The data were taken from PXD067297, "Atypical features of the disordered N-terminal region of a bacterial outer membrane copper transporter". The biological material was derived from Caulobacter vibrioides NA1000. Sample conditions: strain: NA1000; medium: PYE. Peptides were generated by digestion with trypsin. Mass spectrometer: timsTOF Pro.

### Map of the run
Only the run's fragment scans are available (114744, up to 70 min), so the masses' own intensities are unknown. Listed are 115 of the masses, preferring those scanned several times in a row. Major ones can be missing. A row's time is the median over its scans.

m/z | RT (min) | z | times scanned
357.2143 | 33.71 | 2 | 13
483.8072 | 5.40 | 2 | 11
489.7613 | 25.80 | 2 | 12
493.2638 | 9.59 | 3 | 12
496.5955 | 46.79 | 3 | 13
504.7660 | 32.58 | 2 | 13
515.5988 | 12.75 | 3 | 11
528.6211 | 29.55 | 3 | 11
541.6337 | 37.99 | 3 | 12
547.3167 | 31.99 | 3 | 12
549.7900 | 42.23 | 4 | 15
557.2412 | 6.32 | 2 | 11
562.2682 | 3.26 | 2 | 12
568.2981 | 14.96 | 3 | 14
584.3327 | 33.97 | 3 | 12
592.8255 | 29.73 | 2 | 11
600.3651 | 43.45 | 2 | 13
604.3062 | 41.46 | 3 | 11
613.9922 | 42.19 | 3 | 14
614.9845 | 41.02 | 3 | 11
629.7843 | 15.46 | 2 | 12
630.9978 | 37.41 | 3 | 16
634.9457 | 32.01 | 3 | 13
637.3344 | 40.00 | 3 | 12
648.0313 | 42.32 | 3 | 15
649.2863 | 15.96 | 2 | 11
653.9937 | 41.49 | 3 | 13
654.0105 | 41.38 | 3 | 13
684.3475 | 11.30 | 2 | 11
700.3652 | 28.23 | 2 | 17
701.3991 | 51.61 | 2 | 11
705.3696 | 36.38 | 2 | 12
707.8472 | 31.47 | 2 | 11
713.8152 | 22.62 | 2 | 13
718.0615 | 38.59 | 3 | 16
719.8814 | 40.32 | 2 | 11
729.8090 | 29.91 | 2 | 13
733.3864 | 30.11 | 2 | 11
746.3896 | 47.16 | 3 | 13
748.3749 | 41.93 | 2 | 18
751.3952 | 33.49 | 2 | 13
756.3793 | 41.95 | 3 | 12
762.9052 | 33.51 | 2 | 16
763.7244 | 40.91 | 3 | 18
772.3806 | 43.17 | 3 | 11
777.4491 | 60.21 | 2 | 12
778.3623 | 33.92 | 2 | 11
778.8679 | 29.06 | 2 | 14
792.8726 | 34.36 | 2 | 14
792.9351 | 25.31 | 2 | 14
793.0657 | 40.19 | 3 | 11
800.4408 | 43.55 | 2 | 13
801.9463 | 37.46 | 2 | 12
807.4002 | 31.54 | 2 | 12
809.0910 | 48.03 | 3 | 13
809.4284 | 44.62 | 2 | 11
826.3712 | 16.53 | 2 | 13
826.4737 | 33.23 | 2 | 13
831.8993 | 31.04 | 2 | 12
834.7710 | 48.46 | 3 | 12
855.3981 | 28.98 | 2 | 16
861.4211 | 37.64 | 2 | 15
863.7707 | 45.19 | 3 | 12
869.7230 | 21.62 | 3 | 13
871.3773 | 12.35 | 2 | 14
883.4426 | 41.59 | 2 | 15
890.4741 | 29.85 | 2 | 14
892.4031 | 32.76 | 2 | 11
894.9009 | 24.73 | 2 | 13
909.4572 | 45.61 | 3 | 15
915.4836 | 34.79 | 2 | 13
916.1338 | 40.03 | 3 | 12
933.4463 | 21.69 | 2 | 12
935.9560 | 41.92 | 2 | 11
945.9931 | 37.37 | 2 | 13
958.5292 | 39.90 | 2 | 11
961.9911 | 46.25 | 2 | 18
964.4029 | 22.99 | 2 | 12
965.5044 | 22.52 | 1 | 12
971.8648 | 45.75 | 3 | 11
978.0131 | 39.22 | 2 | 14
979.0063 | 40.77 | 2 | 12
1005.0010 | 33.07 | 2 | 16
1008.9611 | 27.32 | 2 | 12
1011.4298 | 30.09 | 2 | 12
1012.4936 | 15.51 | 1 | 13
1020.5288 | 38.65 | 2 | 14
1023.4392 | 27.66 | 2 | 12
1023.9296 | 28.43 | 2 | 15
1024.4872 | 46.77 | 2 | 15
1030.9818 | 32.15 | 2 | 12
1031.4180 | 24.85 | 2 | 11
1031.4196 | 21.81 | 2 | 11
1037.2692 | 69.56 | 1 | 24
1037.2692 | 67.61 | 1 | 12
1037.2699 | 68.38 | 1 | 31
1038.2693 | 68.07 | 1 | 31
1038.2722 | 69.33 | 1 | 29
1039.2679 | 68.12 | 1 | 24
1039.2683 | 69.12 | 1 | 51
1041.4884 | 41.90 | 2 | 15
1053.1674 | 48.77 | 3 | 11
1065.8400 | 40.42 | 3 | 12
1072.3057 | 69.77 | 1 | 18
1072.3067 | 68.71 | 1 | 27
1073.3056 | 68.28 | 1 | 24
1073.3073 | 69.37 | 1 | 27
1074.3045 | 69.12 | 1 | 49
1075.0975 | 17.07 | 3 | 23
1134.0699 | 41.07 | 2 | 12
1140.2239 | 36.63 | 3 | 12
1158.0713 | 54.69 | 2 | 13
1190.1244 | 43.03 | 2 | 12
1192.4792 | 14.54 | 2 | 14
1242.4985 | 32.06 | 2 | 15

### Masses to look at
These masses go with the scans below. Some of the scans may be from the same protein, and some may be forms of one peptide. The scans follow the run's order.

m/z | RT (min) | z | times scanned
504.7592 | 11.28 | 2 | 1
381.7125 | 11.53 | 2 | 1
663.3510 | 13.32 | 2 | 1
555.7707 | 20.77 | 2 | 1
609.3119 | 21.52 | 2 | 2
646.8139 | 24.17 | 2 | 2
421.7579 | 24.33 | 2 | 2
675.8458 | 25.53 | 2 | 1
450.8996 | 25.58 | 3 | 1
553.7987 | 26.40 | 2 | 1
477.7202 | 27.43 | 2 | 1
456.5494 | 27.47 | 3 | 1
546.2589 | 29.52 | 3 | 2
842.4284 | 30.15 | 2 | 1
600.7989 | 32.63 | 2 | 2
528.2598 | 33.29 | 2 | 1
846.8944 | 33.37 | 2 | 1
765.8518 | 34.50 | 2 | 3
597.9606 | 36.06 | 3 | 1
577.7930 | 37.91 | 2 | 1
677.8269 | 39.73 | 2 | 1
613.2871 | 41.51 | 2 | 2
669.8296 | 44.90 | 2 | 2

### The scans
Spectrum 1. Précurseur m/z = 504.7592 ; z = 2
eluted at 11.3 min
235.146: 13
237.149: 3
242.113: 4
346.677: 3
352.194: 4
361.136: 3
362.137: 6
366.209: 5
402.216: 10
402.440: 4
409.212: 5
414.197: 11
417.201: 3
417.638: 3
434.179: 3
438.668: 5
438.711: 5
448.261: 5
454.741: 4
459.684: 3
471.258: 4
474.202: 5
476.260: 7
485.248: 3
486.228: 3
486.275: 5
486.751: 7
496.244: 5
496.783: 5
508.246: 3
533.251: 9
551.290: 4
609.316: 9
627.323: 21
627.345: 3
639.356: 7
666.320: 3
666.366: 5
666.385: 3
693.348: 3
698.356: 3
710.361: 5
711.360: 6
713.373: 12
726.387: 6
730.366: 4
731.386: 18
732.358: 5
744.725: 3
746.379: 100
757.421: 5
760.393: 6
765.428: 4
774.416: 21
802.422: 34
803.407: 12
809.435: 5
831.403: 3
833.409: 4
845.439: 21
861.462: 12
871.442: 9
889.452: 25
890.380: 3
Candidate peptides:
  YVGRPASAST (0.99)
Annotation:
a2+ 235.146
internal-PASAS 414.197
b4+ 476.260
parent-NH3++ 496.244
y6+ 533.251
b6-NH3+ 627.323
b7-H2O+ 713.373
b7+ 731.386
y8+ 746.379
b8+ 802.422
y9+ 845.439
a9+ 861.462
b9-H2O+ 871.442
b9+ 889.452

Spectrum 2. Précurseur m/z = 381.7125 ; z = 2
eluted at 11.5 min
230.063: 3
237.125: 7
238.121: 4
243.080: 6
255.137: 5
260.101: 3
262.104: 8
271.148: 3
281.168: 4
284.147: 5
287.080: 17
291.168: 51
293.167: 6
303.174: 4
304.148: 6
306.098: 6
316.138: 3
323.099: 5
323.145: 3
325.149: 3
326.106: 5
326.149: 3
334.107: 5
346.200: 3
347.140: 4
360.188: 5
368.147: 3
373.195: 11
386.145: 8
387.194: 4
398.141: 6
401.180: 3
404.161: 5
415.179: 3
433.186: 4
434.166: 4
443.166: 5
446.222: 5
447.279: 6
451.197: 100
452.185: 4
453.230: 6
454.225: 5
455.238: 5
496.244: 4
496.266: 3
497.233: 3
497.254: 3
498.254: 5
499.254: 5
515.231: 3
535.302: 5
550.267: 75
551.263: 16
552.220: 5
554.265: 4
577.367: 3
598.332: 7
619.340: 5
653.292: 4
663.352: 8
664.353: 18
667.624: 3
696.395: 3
Candidate peptides:
  VIVC[Carbamidomethyl]SGK (0.98)
Annotation:
y3+ 291.168
internal-VC[Carbamidomethyl]S 347.140
parent-NH3++ 373.195
internal-VC[Carbamidomethyl]SG 404.161
y4-H2O+ 433.186
y4-NH3+ 434.166
y4+ 451.197
y5+ 550.267
y6+ 663.352

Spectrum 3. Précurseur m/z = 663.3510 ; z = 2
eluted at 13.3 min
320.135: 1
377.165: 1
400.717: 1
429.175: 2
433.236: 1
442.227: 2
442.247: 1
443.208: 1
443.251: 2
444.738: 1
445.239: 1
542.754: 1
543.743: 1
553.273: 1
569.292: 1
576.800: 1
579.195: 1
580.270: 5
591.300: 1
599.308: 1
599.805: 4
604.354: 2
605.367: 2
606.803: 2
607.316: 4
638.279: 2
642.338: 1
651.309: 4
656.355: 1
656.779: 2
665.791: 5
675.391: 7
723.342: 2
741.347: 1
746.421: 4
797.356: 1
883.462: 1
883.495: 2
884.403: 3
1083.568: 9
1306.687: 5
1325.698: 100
Candidate peptides:
  IEAEHAAGRPFK (0.99)
Annotation:
y8++ 442.247
b4+ 443.208
b5+ 580.270
y5+ 604.354
y11++ 606.803
b6+ 651.309
y6+ 675.391
y7+ 746.421
y8+ 883.495
y10+ 1083.568
parent+ 1325.698

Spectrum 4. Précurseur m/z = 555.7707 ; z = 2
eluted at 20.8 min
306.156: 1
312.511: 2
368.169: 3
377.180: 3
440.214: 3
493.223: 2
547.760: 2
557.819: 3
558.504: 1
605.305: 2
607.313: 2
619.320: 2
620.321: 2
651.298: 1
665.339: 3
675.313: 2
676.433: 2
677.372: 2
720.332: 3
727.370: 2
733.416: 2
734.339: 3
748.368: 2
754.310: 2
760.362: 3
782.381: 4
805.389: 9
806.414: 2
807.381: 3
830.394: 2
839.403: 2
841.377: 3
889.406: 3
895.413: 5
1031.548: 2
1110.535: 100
Candidate peptides:
  RDGYLEAMR (0.90)
Annotation:
y2+ 306.156
b5+ 605.305
y5+ 619.320
b6+ 734.339
y6+ 782.381
b7+ 805.389
y7+ 839.403
parent+ 1110.535

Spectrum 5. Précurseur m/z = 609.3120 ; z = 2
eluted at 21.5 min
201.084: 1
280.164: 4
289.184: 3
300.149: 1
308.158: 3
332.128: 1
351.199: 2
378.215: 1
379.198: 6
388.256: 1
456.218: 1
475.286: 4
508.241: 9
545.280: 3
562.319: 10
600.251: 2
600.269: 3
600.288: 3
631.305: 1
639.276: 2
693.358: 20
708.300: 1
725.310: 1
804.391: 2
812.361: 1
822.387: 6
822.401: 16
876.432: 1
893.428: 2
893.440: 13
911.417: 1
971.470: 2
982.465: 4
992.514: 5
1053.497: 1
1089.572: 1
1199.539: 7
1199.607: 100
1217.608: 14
Candidate peptides:
  QPVAEMSSVAAK (0.99)
Annotation:
y3+ 289.184
b3-NH3+ 308.158
internal-AEM 332.128
b4-H2O+ 378.215
b4-NH3+ 379.198
y4+ 388.256
y5+ 475.286
b5-NH3+ 508.241
y11++ 545.280
y6+ 562.319
b6-NH3+ 639.276
y7+ 693.358
y8-H2O+ 804.391
b8-H2O+ 812.361
y8+ 822.401
y9+ 893.440
b9-H2O+ 911.417
b10-H2O+ 982.465
y10+ 992.514
b11-H2O+ 1053.497
y11+ 1089.572

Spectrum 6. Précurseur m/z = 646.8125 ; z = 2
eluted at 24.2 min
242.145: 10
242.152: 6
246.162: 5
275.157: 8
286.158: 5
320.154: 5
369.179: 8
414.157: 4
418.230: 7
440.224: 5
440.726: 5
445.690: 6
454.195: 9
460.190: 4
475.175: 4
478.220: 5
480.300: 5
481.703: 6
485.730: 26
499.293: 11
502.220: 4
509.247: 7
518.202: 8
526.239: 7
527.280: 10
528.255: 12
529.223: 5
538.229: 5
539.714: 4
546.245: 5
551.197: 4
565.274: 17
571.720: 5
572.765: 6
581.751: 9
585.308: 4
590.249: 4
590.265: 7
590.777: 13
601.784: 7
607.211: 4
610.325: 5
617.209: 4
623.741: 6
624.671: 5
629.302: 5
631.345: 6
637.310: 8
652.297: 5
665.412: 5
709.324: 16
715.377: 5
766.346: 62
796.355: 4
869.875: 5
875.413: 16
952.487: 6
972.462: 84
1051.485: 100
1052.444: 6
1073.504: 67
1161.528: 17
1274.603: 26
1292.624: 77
Candidate peptides:
  IQN[Deamidated]GIGGSGDFAR (0.98)
Annotation:
b2+ 242.152
y9++ 440.224
y9++ isotope 440.726
y11++ 526.239
b5+ 527.280
y5+ 565.274
y12-NH3++ 581.751
y12++ 590.265
y6+ 652.297
y7+ 709.324
y8+ 766.346
y11+ 1051.485
y12-H2O+ 1161.528
parent+ 1292.624

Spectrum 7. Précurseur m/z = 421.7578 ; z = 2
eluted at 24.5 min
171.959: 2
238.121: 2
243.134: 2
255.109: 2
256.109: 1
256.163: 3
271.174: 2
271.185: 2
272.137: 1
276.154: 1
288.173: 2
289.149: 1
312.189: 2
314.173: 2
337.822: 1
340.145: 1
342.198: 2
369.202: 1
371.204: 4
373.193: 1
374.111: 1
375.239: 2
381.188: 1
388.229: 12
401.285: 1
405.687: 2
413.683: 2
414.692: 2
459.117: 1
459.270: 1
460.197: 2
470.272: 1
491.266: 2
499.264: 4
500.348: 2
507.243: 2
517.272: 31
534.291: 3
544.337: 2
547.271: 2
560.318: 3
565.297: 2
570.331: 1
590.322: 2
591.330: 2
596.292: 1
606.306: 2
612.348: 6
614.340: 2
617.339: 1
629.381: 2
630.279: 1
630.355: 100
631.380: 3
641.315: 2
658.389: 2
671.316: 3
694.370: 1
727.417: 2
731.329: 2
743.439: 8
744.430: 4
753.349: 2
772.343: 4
Candidate peptides:
  VILEVNR (0.99)
Annotation:
internal-LE 243.134
y2-NH3+ 272.137
y3-NH3+ 371.204
y3+ 388.229
y4-H2O+ 499.264
y4+ 517.272
y5-H2O+ 612.348
y5+ 630.355
y6+ 743.439

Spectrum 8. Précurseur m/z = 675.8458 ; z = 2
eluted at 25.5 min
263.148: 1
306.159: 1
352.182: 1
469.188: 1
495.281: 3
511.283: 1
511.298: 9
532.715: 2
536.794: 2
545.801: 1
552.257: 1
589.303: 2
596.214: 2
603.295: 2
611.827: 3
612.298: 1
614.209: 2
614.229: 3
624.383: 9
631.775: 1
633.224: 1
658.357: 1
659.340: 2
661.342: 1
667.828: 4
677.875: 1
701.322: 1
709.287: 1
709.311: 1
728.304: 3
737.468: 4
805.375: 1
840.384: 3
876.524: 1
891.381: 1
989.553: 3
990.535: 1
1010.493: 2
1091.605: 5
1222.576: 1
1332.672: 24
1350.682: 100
Candidate peptides:
  EMTDHLIGLGHK (0.99)
Annotation:
y9++ 495.281
y5+ 511.298
y10-H2O++ 536.794
y10++ 545.801
b5-H2O+ 596.214
b5+ 614.229
y6+ 624.383
b6-H2O+ 709.287
y7+ 737.468
b7+ 840.384
y9+ 989.553
b9+ 1010.493
parent+ 1350.682

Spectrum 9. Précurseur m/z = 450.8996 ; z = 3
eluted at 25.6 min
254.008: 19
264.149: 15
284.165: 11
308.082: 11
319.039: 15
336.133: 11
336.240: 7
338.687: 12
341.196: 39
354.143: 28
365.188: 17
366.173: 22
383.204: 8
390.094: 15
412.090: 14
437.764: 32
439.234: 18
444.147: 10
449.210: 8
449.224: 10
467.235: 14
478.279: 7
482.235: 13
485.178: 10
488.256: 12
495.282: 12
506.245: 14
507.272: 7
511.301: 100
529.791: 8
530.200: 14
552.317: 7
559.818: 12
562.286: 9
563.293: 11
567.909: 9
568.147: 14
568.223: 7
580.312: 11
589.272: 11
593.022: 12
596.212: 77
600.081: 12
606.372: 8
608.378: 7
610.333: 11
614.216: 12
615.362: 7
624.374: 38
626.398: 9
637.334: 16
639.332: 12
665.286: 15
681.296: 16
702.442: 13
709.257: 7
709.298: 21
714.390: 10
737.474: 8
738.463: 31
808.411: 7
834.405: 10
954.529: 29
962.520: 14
Same neutral mass as scan 8, in a different charge state and at about the same time. Shared peaks include scan 8's b5+, y5+, y6+, y7+ and y9++.
Candidate peptides:
  EMTDHLIGLGHK (0.99)
Annotation:
internal-TDH-H2O 336.133
y3+ 341.196
internal-TDH 354.143
y8++ 437.764
b8++ 449.210
internal-MTDH 485.178
y9++ 495.282
y5+ 511.301
b5-H2O+ 596.212
b5+ 614.216
y6+ 624.374
b6-H2O+ 709.298
y7+ 737.474

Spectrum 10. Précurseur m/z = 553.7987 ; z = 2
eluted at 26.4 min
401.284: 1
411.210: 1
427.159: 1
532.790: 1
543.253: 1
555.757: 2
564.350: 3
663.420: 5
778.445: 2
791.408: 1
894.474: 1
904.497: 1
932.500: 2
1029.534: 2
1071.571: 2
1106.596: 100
Candidate peptides:
  GRDDVYLLR (0.90)
Annotation:
y3+ 401.284
b4-NH3+ 427.159
b5+ 543.253
y4+ 564.350
y5+ 663.420
y6+ 778.445
parent+ 1106.596

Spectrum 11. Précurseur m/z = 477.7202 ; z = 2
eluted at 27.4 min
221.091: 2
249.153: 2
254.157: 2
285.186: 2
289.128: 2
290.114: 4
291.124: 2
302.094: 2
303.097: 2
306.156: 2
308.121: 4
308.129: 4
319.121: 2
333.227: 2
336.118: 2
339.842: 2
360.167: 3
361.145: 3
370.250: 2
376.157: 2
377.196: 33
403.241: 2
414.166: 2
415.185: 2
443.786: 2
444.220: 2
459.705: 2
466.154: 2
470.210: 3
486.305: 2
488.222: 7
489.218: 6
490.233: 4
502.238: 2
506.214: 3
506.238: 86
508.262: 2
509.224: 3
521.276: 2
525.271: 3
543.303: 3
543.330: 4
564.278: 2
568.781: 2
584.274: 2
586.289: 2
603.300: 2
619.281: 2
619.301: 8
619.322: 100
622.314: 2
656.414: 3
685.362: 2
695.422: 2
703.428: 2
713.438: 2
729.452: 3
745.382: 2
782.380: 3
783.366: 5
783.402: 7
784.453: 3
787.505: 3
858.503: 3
Compared with scan 4, this peptide measures about 156.10 Da lighter. Recurring here: that scan's y2+, y5+ and y6+.
Candidate peptides:
  DGYLEAMR (0.99)
Annotation:
internal-GY 221.091
y2+ 306.156
a3+ 308.121
b3+ 336.118
y3-NH3+ 360.167
y3+ 377.196
y4+ 506.238
y5+ 619.322
y6+ 782.380

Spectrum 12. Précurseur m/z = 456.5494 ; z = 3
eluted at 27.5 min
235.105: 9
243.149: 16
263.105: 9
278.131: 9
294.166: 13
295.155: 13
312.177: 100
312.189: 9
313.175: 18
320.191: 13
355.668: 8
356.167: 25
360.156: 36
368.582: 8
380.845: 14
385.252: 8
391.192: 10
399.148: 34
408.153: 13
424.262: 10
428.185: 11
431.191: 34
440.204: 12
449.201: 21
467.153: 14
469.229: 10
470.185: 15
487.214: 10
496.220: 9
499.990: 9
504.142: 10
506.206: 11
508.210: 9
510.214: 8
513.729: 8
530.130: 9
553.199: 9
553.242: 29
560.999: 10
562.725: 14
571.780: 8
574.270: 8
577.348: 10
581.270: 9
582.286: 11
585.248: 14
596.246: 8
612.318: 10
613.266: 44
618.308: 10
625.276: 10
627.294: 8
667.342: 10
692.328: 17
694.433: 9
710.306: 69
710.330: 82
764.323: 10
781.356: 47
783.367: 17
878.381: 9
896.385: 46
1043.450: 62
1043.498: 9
Candidate peptides:
  NLPFDAPGEDHR (0.99)
Annotation:
y2-H2O+ 294.166
y2-NH3+ 295.155
y2+ 312.177
y6++ 355.668
internal-PFD 360.156
internal-PGED 399.148
internal-PFDA 431.191
y5-NH3+ 596.246
y5+ 613.266
y11++ 627.294
y7-NH3+ 764.323
y7+ 781.356
y8-H2O+ 878.381
y8+ 896.385
y9+ 1043.450

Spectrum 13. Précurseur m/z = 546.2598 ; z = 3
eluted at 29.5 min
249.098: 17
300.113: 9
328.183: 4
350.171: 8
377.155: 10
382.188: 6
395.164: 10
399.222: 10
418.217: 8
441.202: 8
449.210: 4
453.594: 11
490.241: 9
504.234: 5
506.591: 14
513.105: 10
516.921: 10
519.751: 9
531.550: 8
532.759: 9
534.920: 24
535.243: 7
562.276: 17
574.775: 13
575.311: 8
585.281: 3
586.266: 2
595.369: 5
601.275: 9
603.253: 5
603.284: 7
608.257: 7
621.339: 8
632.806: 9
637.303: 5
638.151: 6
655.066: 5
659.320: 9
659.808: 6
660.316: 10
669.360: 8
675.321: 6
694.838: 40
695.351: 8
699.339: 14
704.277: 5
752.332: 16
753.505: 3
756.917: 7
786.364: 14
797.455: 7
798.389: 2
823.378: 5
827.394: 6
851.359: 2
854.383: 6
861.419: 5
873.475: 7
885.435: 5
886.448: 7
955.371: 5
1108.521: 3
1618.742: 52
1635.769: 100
Candidate peptides: unidentified

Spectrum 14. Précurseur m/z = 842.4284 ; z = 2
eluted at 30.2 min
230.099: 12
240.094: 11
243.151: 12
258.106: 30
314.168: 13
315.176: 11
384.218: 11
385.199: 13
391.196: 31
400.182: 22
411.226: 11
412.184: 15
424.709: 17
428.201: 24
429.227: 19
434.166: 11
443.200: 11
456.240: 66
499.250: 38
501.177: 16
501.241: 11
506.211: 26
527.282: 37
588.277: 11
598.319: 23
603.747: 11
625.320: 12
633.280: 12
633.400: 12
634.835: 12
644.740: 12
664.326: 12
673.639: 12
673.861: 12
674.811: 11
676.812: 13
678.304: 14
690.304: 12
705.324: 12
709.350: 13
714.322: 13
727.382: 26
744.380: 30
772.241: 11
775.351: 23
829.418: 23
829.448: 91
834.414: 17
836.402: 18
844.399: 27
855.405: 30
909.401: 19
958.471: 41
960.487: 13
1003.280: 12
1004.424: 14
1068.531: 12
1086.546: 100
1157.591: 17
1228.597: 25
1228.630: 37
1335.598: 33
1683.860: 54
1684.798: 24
Candidate peptides:
  VVDAAAAQEPLIDSER (0.99)
Annotation:
internal-DAA 258.106
b3+ 314.168
y3+ 391.196
internal-AAQE 400.182
b5+ 456.240
y4+ 506.211
b6+ 527.282
b7+ 598.319
b8-NH3+ 709.350
y7+ 829.448
b9+ 855.405
y8+ 958.471
y9-H2O+ 1068.531
y9+ 1086.546
y10+ 1157.591
y11+ 1228.630
parent+ 1683.860

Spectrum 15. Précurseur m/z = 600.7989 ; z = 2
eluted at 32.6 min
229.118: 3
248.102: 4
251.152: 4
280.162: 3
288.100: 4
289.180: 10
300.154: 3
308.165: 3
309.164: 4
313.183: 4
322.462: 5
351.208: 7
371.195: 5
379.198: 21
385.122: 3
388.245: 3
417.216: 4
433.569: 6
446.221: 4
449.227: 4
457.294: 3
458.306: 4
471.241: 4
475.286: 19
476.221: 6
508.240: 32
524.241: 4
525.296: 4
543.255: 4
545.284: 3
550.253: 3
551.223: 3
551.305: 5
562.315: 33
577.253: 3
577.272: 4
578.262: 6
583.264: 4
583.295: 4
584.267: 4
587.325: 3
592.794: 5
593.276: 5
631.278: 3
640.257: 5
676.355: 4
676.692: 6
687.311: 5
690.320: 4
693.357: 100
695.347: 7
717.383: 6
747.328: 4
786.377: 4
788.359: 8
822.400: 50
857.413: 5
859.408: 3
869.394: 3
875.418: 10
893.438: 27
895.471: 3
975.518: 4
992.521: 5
Against scan 5, the neutral mass is about 17.03 Da lighter. The peaks in common include scan 5's y5+, y6+, y7+, y8+, y9+, y10+ and y11++.
Candidate peptides:
  [Gln->pyro-Glu]-QPVAEMSSVAAK (0.99)
Annotation:
a3+ 280.162
internal-VAE 300.154
b3+ 308.165
b4+ 379.198
y5+ 475.286
b5+ 508.240
y11++ 545.284
y6+ 562.315
y7+ 693.357
y8+ 822.400
y9-H2O+ 875.418
y9+ 893.438
y10+ 992.521

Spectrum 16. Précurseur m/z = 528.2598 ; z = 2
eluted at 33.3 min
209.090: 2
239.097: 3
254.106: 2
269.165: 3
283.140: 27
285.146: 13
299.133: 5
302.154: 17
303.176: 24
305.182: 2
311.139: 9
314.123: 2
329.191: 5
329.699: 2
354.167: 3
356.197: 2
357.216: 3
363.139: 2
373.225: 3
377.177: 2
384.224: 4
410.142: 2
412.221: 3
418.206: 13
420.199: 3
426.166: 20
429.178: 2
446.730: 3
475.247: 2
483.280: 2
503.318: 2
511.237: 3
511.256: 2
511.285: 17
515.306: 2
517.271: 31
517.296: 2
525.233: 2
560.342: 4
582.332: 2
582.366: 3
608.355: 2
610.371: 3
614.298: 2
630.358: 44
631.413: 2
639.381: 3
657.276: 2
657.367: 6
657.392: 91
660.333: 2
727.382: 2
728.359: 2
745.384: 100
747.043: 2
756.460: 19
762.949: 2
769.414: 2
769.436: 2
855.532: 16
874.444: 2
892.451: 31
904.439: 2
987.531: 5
Candidate peptides:
  YFDLVDQR (0.99)
Annotation:
y2+ 303.176
b2+ 311.139
y3+ 418.206
b3+ 426.166
y7++ 446.730
y4+ 517.271
y5+ 630.358
y6-NH3+ 728.359
y6+ 745.384
y7-H2O+ 874.444
y7+ 892.451

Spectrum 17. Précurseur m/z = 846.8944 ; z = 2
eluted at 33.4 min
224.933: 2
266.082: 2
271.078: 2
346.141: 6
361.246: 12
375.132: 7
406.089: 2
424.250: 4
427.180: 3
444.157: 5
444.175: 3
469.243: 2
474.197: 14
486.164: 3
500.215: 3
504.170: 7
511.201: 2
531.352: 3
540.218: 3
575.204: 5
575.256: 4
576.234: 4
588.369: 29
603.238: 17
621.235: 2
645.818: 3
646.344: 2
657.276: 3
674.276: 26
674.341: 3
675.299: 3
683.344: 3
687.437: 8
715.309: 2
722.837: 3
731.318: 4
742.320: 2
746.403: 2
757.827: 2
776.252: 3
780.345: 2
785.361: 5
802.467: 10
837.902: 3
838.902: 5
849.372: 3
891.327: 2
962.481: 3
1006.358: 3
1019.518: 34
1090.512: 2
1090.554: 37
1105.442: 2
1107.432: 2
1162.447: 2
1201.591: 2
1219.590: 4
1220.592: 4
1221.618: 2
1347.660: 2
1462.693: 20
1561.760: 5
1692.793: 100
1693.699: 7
Candidate peptides:
  MVDGAEAGC[Carbamidomethyl]DVGGITLK (0.99)
Annotation:
b3+ 346.141
y3+ 361.246
internal-C[Carbamidomethyl]DV 375.132
b5+ 474.197
y5+ 531.352
y6+ 588.369
b6+ 603.238
y13++ 645.818
b7+ 674.276
y14++ 674.341
y7+ 687.437
y15-H2O++ 722.837
y8+ 802.467
parent-H2O++ 837.902
b9+ 891.327
y9+ 962.481
b10+ 1006.358
y10+ 1019.518
y11+ 1090.554
b11+ 1105.442
b12+ 1162.447
y12-H2O+ 1201.591
y12+ 1219.590
y12+ isotope 1220.592
y14+ 1347.660
y15+ 1462.693
y16+ 1561.760
parent+ 1692.793

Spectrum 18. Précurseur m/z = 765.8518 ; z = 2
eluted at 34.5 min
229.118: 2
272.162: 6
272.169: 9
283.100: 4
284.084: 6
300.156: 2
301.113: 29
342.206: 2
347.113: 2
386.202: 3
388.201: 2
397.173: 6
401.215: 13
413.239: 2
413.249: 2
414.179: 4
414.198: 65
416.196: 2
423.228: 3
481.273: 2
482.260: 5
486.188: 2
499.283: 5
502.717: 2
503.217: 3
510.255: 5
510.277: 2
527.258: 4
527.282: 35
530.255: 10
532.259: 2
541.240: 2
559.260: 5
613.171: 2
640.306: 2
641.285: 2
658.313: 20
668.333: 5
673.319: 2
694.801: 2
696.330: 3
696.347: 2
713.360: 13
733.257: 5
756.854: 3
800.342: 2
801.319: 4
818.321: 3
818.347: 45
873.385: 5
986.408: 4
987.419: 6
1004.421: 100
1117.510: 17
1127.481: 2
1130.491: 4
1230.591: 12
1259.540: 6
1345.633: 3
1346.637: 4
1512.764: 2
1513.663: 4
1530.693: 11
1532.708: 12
Candidate peptides:
  NADLIWC[Carbamidomethyl]QEEPR (0.99)
Annotation:
internal-DL 229.118
y2+ 272.169
b3-H2O+ 283.100
b3-NH3+ 284.084
internal-ADL 300.156
b3+ 301.113
a4+ 386.202
b4-NH3+ 397.173
y3+ 401.215
internal-ADLI 413.239
b4+ 414.198
y7++ 502.717
b5-NH3+ 510.255
b5+ 527.282
y4+ 530.255
y8++ 559.260
y5-H2O+ 640.306
y5-NH3+ 641.285
y5+ 658.313
y10++ 673.319
b6-NH3+ 696.330
b6+ 713.360
parent-H2O++ 756.854
y6-H2O+ 800.342
y6-NH3+ 801.319
y6+ 818.347
b7+ 873.385
y7-H2O+ 986.408
y7+ 1004.421
y8+ 1117.510
b9+ 1130.491
y9+ 1230.591
b10+ 1259.540
y10+ 1345.633
y10+ isotope 1346.637
parent+ 1530.693

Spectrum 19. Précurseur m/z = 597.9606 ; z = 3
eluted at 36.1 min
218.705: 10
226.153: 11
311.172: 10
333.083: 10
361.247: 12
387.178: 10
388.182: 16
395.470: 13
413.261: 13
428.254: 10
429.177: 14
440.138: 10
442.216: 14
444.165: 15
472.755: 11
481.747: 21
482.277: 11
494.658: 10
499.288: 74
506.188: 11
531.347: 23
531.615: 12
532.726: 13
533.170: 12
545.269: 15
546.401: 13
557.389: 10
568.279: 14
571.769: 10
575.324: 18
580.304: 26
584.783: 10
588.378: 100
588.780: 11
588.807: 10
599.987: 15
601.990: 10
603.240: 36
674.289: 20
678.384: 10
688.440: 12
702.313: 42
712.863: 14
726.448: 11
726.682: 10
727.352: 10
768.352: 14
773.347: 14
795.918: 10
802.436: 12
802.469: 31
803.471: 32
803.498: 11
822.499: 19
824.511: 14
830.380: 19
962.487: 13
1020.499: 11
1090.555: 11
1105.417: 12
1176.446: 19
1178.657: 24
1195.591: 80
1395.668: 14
Compared with scan 17, the neutral mass is about 99.09 Da heavier. Shared peaks include that scan's y3+, y5+, y6+, y8+, y9+ and y11+. Moved by the same mass: scan 17's b6+ to 702.313 (b7+ here), b7+ to 773.347 (b8+ here).
Candidate peptides:
  VMVDGAEAGC[Carbamidomethyl]DVGGITLK (0.90)
Annotation:
internal-GC[Carbamidomethyl]D 333.083
y3+ 361.247
y9-H2O++ 472.755
y9++ 481.747
y5+ 531.347
y6+ 588.378
b7+ 702.313
b8+ 773.347
y8+ 802.469
y8+ isotope 803.471
b9+ 830.380
y9+ 962.487
y11+ 1090.555
b11+ 1105.417

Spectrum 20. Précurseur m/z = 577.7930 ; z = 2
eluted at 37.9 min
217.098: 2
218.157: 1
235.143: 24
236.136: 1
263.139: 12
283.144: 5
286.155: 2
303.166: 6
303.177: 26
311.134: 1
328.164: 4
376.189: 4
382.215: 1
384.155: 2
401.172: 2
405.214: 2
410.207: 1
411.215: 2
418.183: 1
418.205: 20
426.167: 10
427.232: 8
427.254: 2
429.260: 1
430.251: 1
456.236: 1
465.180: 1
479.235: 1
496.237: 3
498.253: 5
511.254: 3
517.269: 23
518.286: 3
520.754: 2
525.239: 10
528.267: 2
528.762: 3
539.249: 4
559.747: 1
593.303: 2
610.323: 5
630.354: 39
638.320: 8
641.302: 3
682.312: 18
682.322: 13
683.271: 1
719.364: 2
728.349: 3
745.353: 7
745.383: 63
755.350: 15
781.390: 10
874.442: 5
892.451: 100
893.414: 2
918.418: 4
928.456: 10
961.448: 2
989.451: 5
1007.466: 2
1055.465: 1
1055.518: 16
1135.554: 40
Against scan 16, this peptide measures about 99.07 Da heavier. Shared peaks include that scan's y2+, y3+, y4+, y5+, y6+ and y7+. Moved by the same mass: scan 16's b2+ to 410.207 (b3+ here), b3+ to 525.239 (b4+ here).
Candidate peptides:
  VYFDLVDQR (0.99)
Annotation:
a2+ 235.143
b2+ 263.139
y2-NH3+ 286.155
y2+ 303.177
internal-FDL 376.189
a3+ 382.215
y3-NH3+ 401.172
b3+ 410.207
y3+ 418.205
internal-YFD 426.167
y4+ 517.269
b4+ 525.239
y8++ 528.267
internal-YFDL 539.249
a5+ 610.323
y5+ 630.354
b5+ 638.320
y6-NH3+ 728.349
y6+ 745.383
y7-H2O+ 874.442
y7+ 892.451
y8+ 1055.518
Likely co-fragmented peptide: QPFVWDYAK, 2+, precursor 577.29. Ions: y4+ 496.237, y5+ 682.322, y6+ 781.390, y7+ 928.456, b8+ 1007.466

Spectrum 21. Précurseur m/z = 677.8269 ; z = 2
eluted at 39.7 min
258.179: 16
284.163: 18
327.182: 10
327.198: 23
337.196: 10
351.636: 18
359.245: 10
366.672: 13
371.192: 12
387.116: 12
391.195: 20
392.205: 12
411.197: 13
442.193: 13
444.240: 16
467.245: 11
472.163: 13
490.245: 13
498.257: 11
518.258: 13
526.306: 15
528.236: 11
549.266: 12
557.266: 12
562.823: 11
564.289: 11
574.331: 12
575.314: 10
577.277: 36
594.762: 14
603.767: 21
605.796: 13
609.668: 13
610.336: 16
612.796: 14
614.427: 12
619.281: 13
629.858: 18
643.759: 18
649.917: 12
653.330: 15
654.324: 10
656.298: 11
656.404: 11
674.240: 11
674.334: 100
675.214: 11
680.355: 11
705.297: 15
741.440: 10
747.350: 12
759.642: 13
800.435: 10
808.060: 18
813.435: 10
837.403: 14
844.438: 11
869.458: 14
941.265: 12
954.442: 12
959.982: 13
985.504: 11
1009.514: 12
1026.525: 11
Candidate peptides:
  LEQFYPWPM[Oxidation]K (0.99)
Annotation:
b3+ 371.192
y3+ 391.195
b4+ 518.258
y4+ 577.277
y5-CH4SO+ 610.336
y5+ 674.334
y6+ 837.403

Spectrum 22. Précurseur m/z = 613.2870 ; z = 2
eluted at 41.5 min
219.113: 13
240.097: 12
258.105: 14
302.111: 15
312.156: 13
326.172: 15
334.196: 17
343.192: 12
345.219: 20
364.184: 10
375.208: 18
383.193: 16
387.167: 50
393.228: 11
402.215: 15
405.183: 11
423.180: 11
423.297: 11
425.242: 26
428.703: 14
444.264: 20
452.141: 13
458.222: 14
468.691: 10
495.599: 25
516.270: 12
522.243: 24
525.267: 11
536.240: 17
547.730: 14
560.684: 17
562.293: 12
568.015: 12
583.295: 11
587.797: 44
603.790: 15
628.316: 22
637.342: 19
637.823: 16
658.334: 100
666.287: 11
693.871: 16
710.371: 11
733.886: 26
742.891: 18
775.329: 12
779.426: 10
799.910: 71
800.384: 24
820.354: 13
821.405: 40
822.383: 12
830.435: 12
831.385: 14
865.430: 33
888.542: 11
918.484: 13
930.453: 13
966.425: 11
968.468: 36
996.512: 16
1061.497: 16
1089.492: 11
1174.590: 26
Candidate peptides:
  EQFYPWPMK (0.98)
Annotation:
b2-H2O+ 240.097
b2+ 258.105
y3+ 375.208
b3-H2O+ 387.167
b3+ 405.183
y5+ 658.334
y6+ 821.405
y7+ 968.468

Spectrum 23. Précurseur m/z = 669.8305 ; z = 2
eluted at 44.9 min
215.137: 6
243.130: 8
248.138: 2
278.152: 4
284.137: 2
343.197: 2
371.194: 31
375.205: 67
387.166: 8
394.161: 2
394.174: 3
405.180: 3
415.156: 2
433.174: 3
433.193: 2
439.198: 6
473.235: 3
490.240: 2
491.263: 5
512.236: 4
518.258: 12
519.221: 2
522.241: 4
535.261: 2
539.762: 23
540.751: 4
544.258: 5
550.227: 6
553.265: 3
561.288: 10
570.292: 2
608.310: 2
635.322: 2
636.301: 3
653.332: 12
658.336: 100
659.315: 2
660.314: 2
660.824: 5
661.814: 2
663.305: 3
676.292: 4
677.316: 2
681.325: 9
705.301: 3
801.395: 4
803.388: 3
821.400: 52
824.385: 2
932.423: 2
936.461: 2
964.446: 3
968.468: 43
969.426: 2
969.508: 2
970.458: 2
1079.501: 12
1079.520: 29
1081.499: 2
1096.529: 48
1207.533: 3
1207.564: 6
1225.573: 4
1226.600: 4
Compared with scan 21, this peptide measures about 15.99 Da lighter. Recurring here: scan 21's b3+ and b4+. Moved by the same mass: that scan's y3+ to 375.205, y4+ to 561.288, y5+ to 658.336, y6+ to 821.400.
Candidate peptides:
  LEQFYPWPMK (0.99)
Annotation:
a2+ 215.137
b2+ 243.130
y2+ 278.152
internal-PW 284.137
a3+ 343.197
b3+ 371.194
y3+ 375.205
internal-QFY 439.198
internal-PWPM 512.236
b4+ 518.258
y4-NH3+ 544.258
y4+ 561.288
a5+ 653.332
y5+ 658.336
parent-H2O++ 660.824
b5-H2O+ 663.305
b5+ 681.325
y6+ 821.400
a7+ 936.461
b7+ 964.446
y7+ 968.468
y8-NH3+ 1079.501
y8+ 1096.529
y9-H2O+ 1207.564
y9+ 1225.573

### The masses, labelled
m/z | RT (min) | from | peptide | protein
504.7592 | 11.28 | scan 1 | YVGRPASAST | sucA
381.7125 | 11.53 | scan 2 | VIVC[Carbamidomethyl]SGK | sucA
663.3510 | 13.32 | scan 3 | IEAEHAAGRPFK | Succinyl-CoA:coenzyme A transferase (A0A0H3CG62)
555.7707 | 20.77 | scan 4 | RDGYLEAMR | SalR-family ligand-binding transcriptional regulator (A0A0H3CAD0)
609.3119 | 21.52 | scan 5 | QPVAEMSSVAAK | SalR-family ligand-binding transcriptional regulator (A0A0H3CAD0)
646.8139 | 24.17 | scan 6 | IQN[Deamidated]GIGGSGDFAR | Succinyl-CoA:coenzyme A transferase (A0A0H3CG62)
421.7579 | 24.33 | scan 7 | VILEVNR | Succinyl-CoA:coenzyme A transferase (A0A0H3CG62)
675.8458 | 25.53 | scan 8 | EMTDHLIGLGHK | SalR-family ligand-binding transcriptional regulator (A0A0H3CAD0)
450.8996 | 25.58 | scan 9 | EMTDHLIGLGHK | SalR-family ligand-binding transcriptional regulator (A0A0H3CAD0)
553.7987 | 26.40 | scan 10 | GRDDVYLLR | sucA
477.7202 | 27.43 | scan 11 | DGYLEAMR | SalR-family ligand-binding transcriptional regulator (A0A0H3CAD0)
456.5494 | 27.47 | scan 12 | NLPFDAPGEDHR | Succinyl-CoA:coenzyme A transferase (A0A0H3CG62)
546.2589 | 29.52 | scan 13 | not assigned | -
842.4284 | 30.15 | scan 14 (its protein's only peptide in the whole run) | VVDAAAAQEPLIDSER | Acylamino-acid-releasing enzyme (A0A0H3CD46) (rests on one peptide)
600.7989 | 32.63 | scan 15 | [Gln->pyro-Glu]-QPVAEMSSVAAK | SalR-family ligand-binding transcriptional regulator (A0A0H3CAD0)
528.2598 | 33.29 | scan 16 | YFDLVDQR | sucA
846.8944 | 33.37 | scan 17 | MVDGAEAGC[Carbamidomethyl]DVGGITLK | sucA
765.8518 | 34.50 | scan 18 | NADLIWC[Carbamidomethyl]QEEPR | sucA
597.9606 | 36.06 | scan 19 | VMVDGAEAGC[Carbamidomethyl]DVGGITLK | sucA
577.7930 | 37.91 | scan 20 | VYFDLVDQR | sucA
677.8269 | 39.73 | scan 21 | LEQFYPWPM[Oxidation]K | sucA
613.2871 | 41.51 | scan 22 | EQFYPWPMK | sucA
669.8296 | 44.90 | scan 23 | LEQFYPWPMK | sucA

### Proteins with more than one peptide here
- Scans 1, 2, 10, 16, 17, 18, 19, 20, 21, 22 and 23: 10 peptides of 2-oxoglutarate dehydrogenase E1 component (sucA, A0A0H3C4B5). These scans cover residues 845-862, 870-885, 889-907, 918-929 and 957-966 of its 987 residues.
- Scans 3, 6, 7 and 12: 4 peptides of Succinyl-CoA:coenzyme A transferase (CCNA_03840, A0A0H3CG62). These scans cover residues 63-74, 175-181, 239-250 and 392-404 of its 514 residues.
- Scans 4, 5, 8, 9, 11 and 15: 4 peptides of SalR-family ligand-binding transcriptional regulator (CCNA_02401, A0A0H3CAD0). These scans cover residues 180-191, 209-217 and 304-315 of its 350 residues.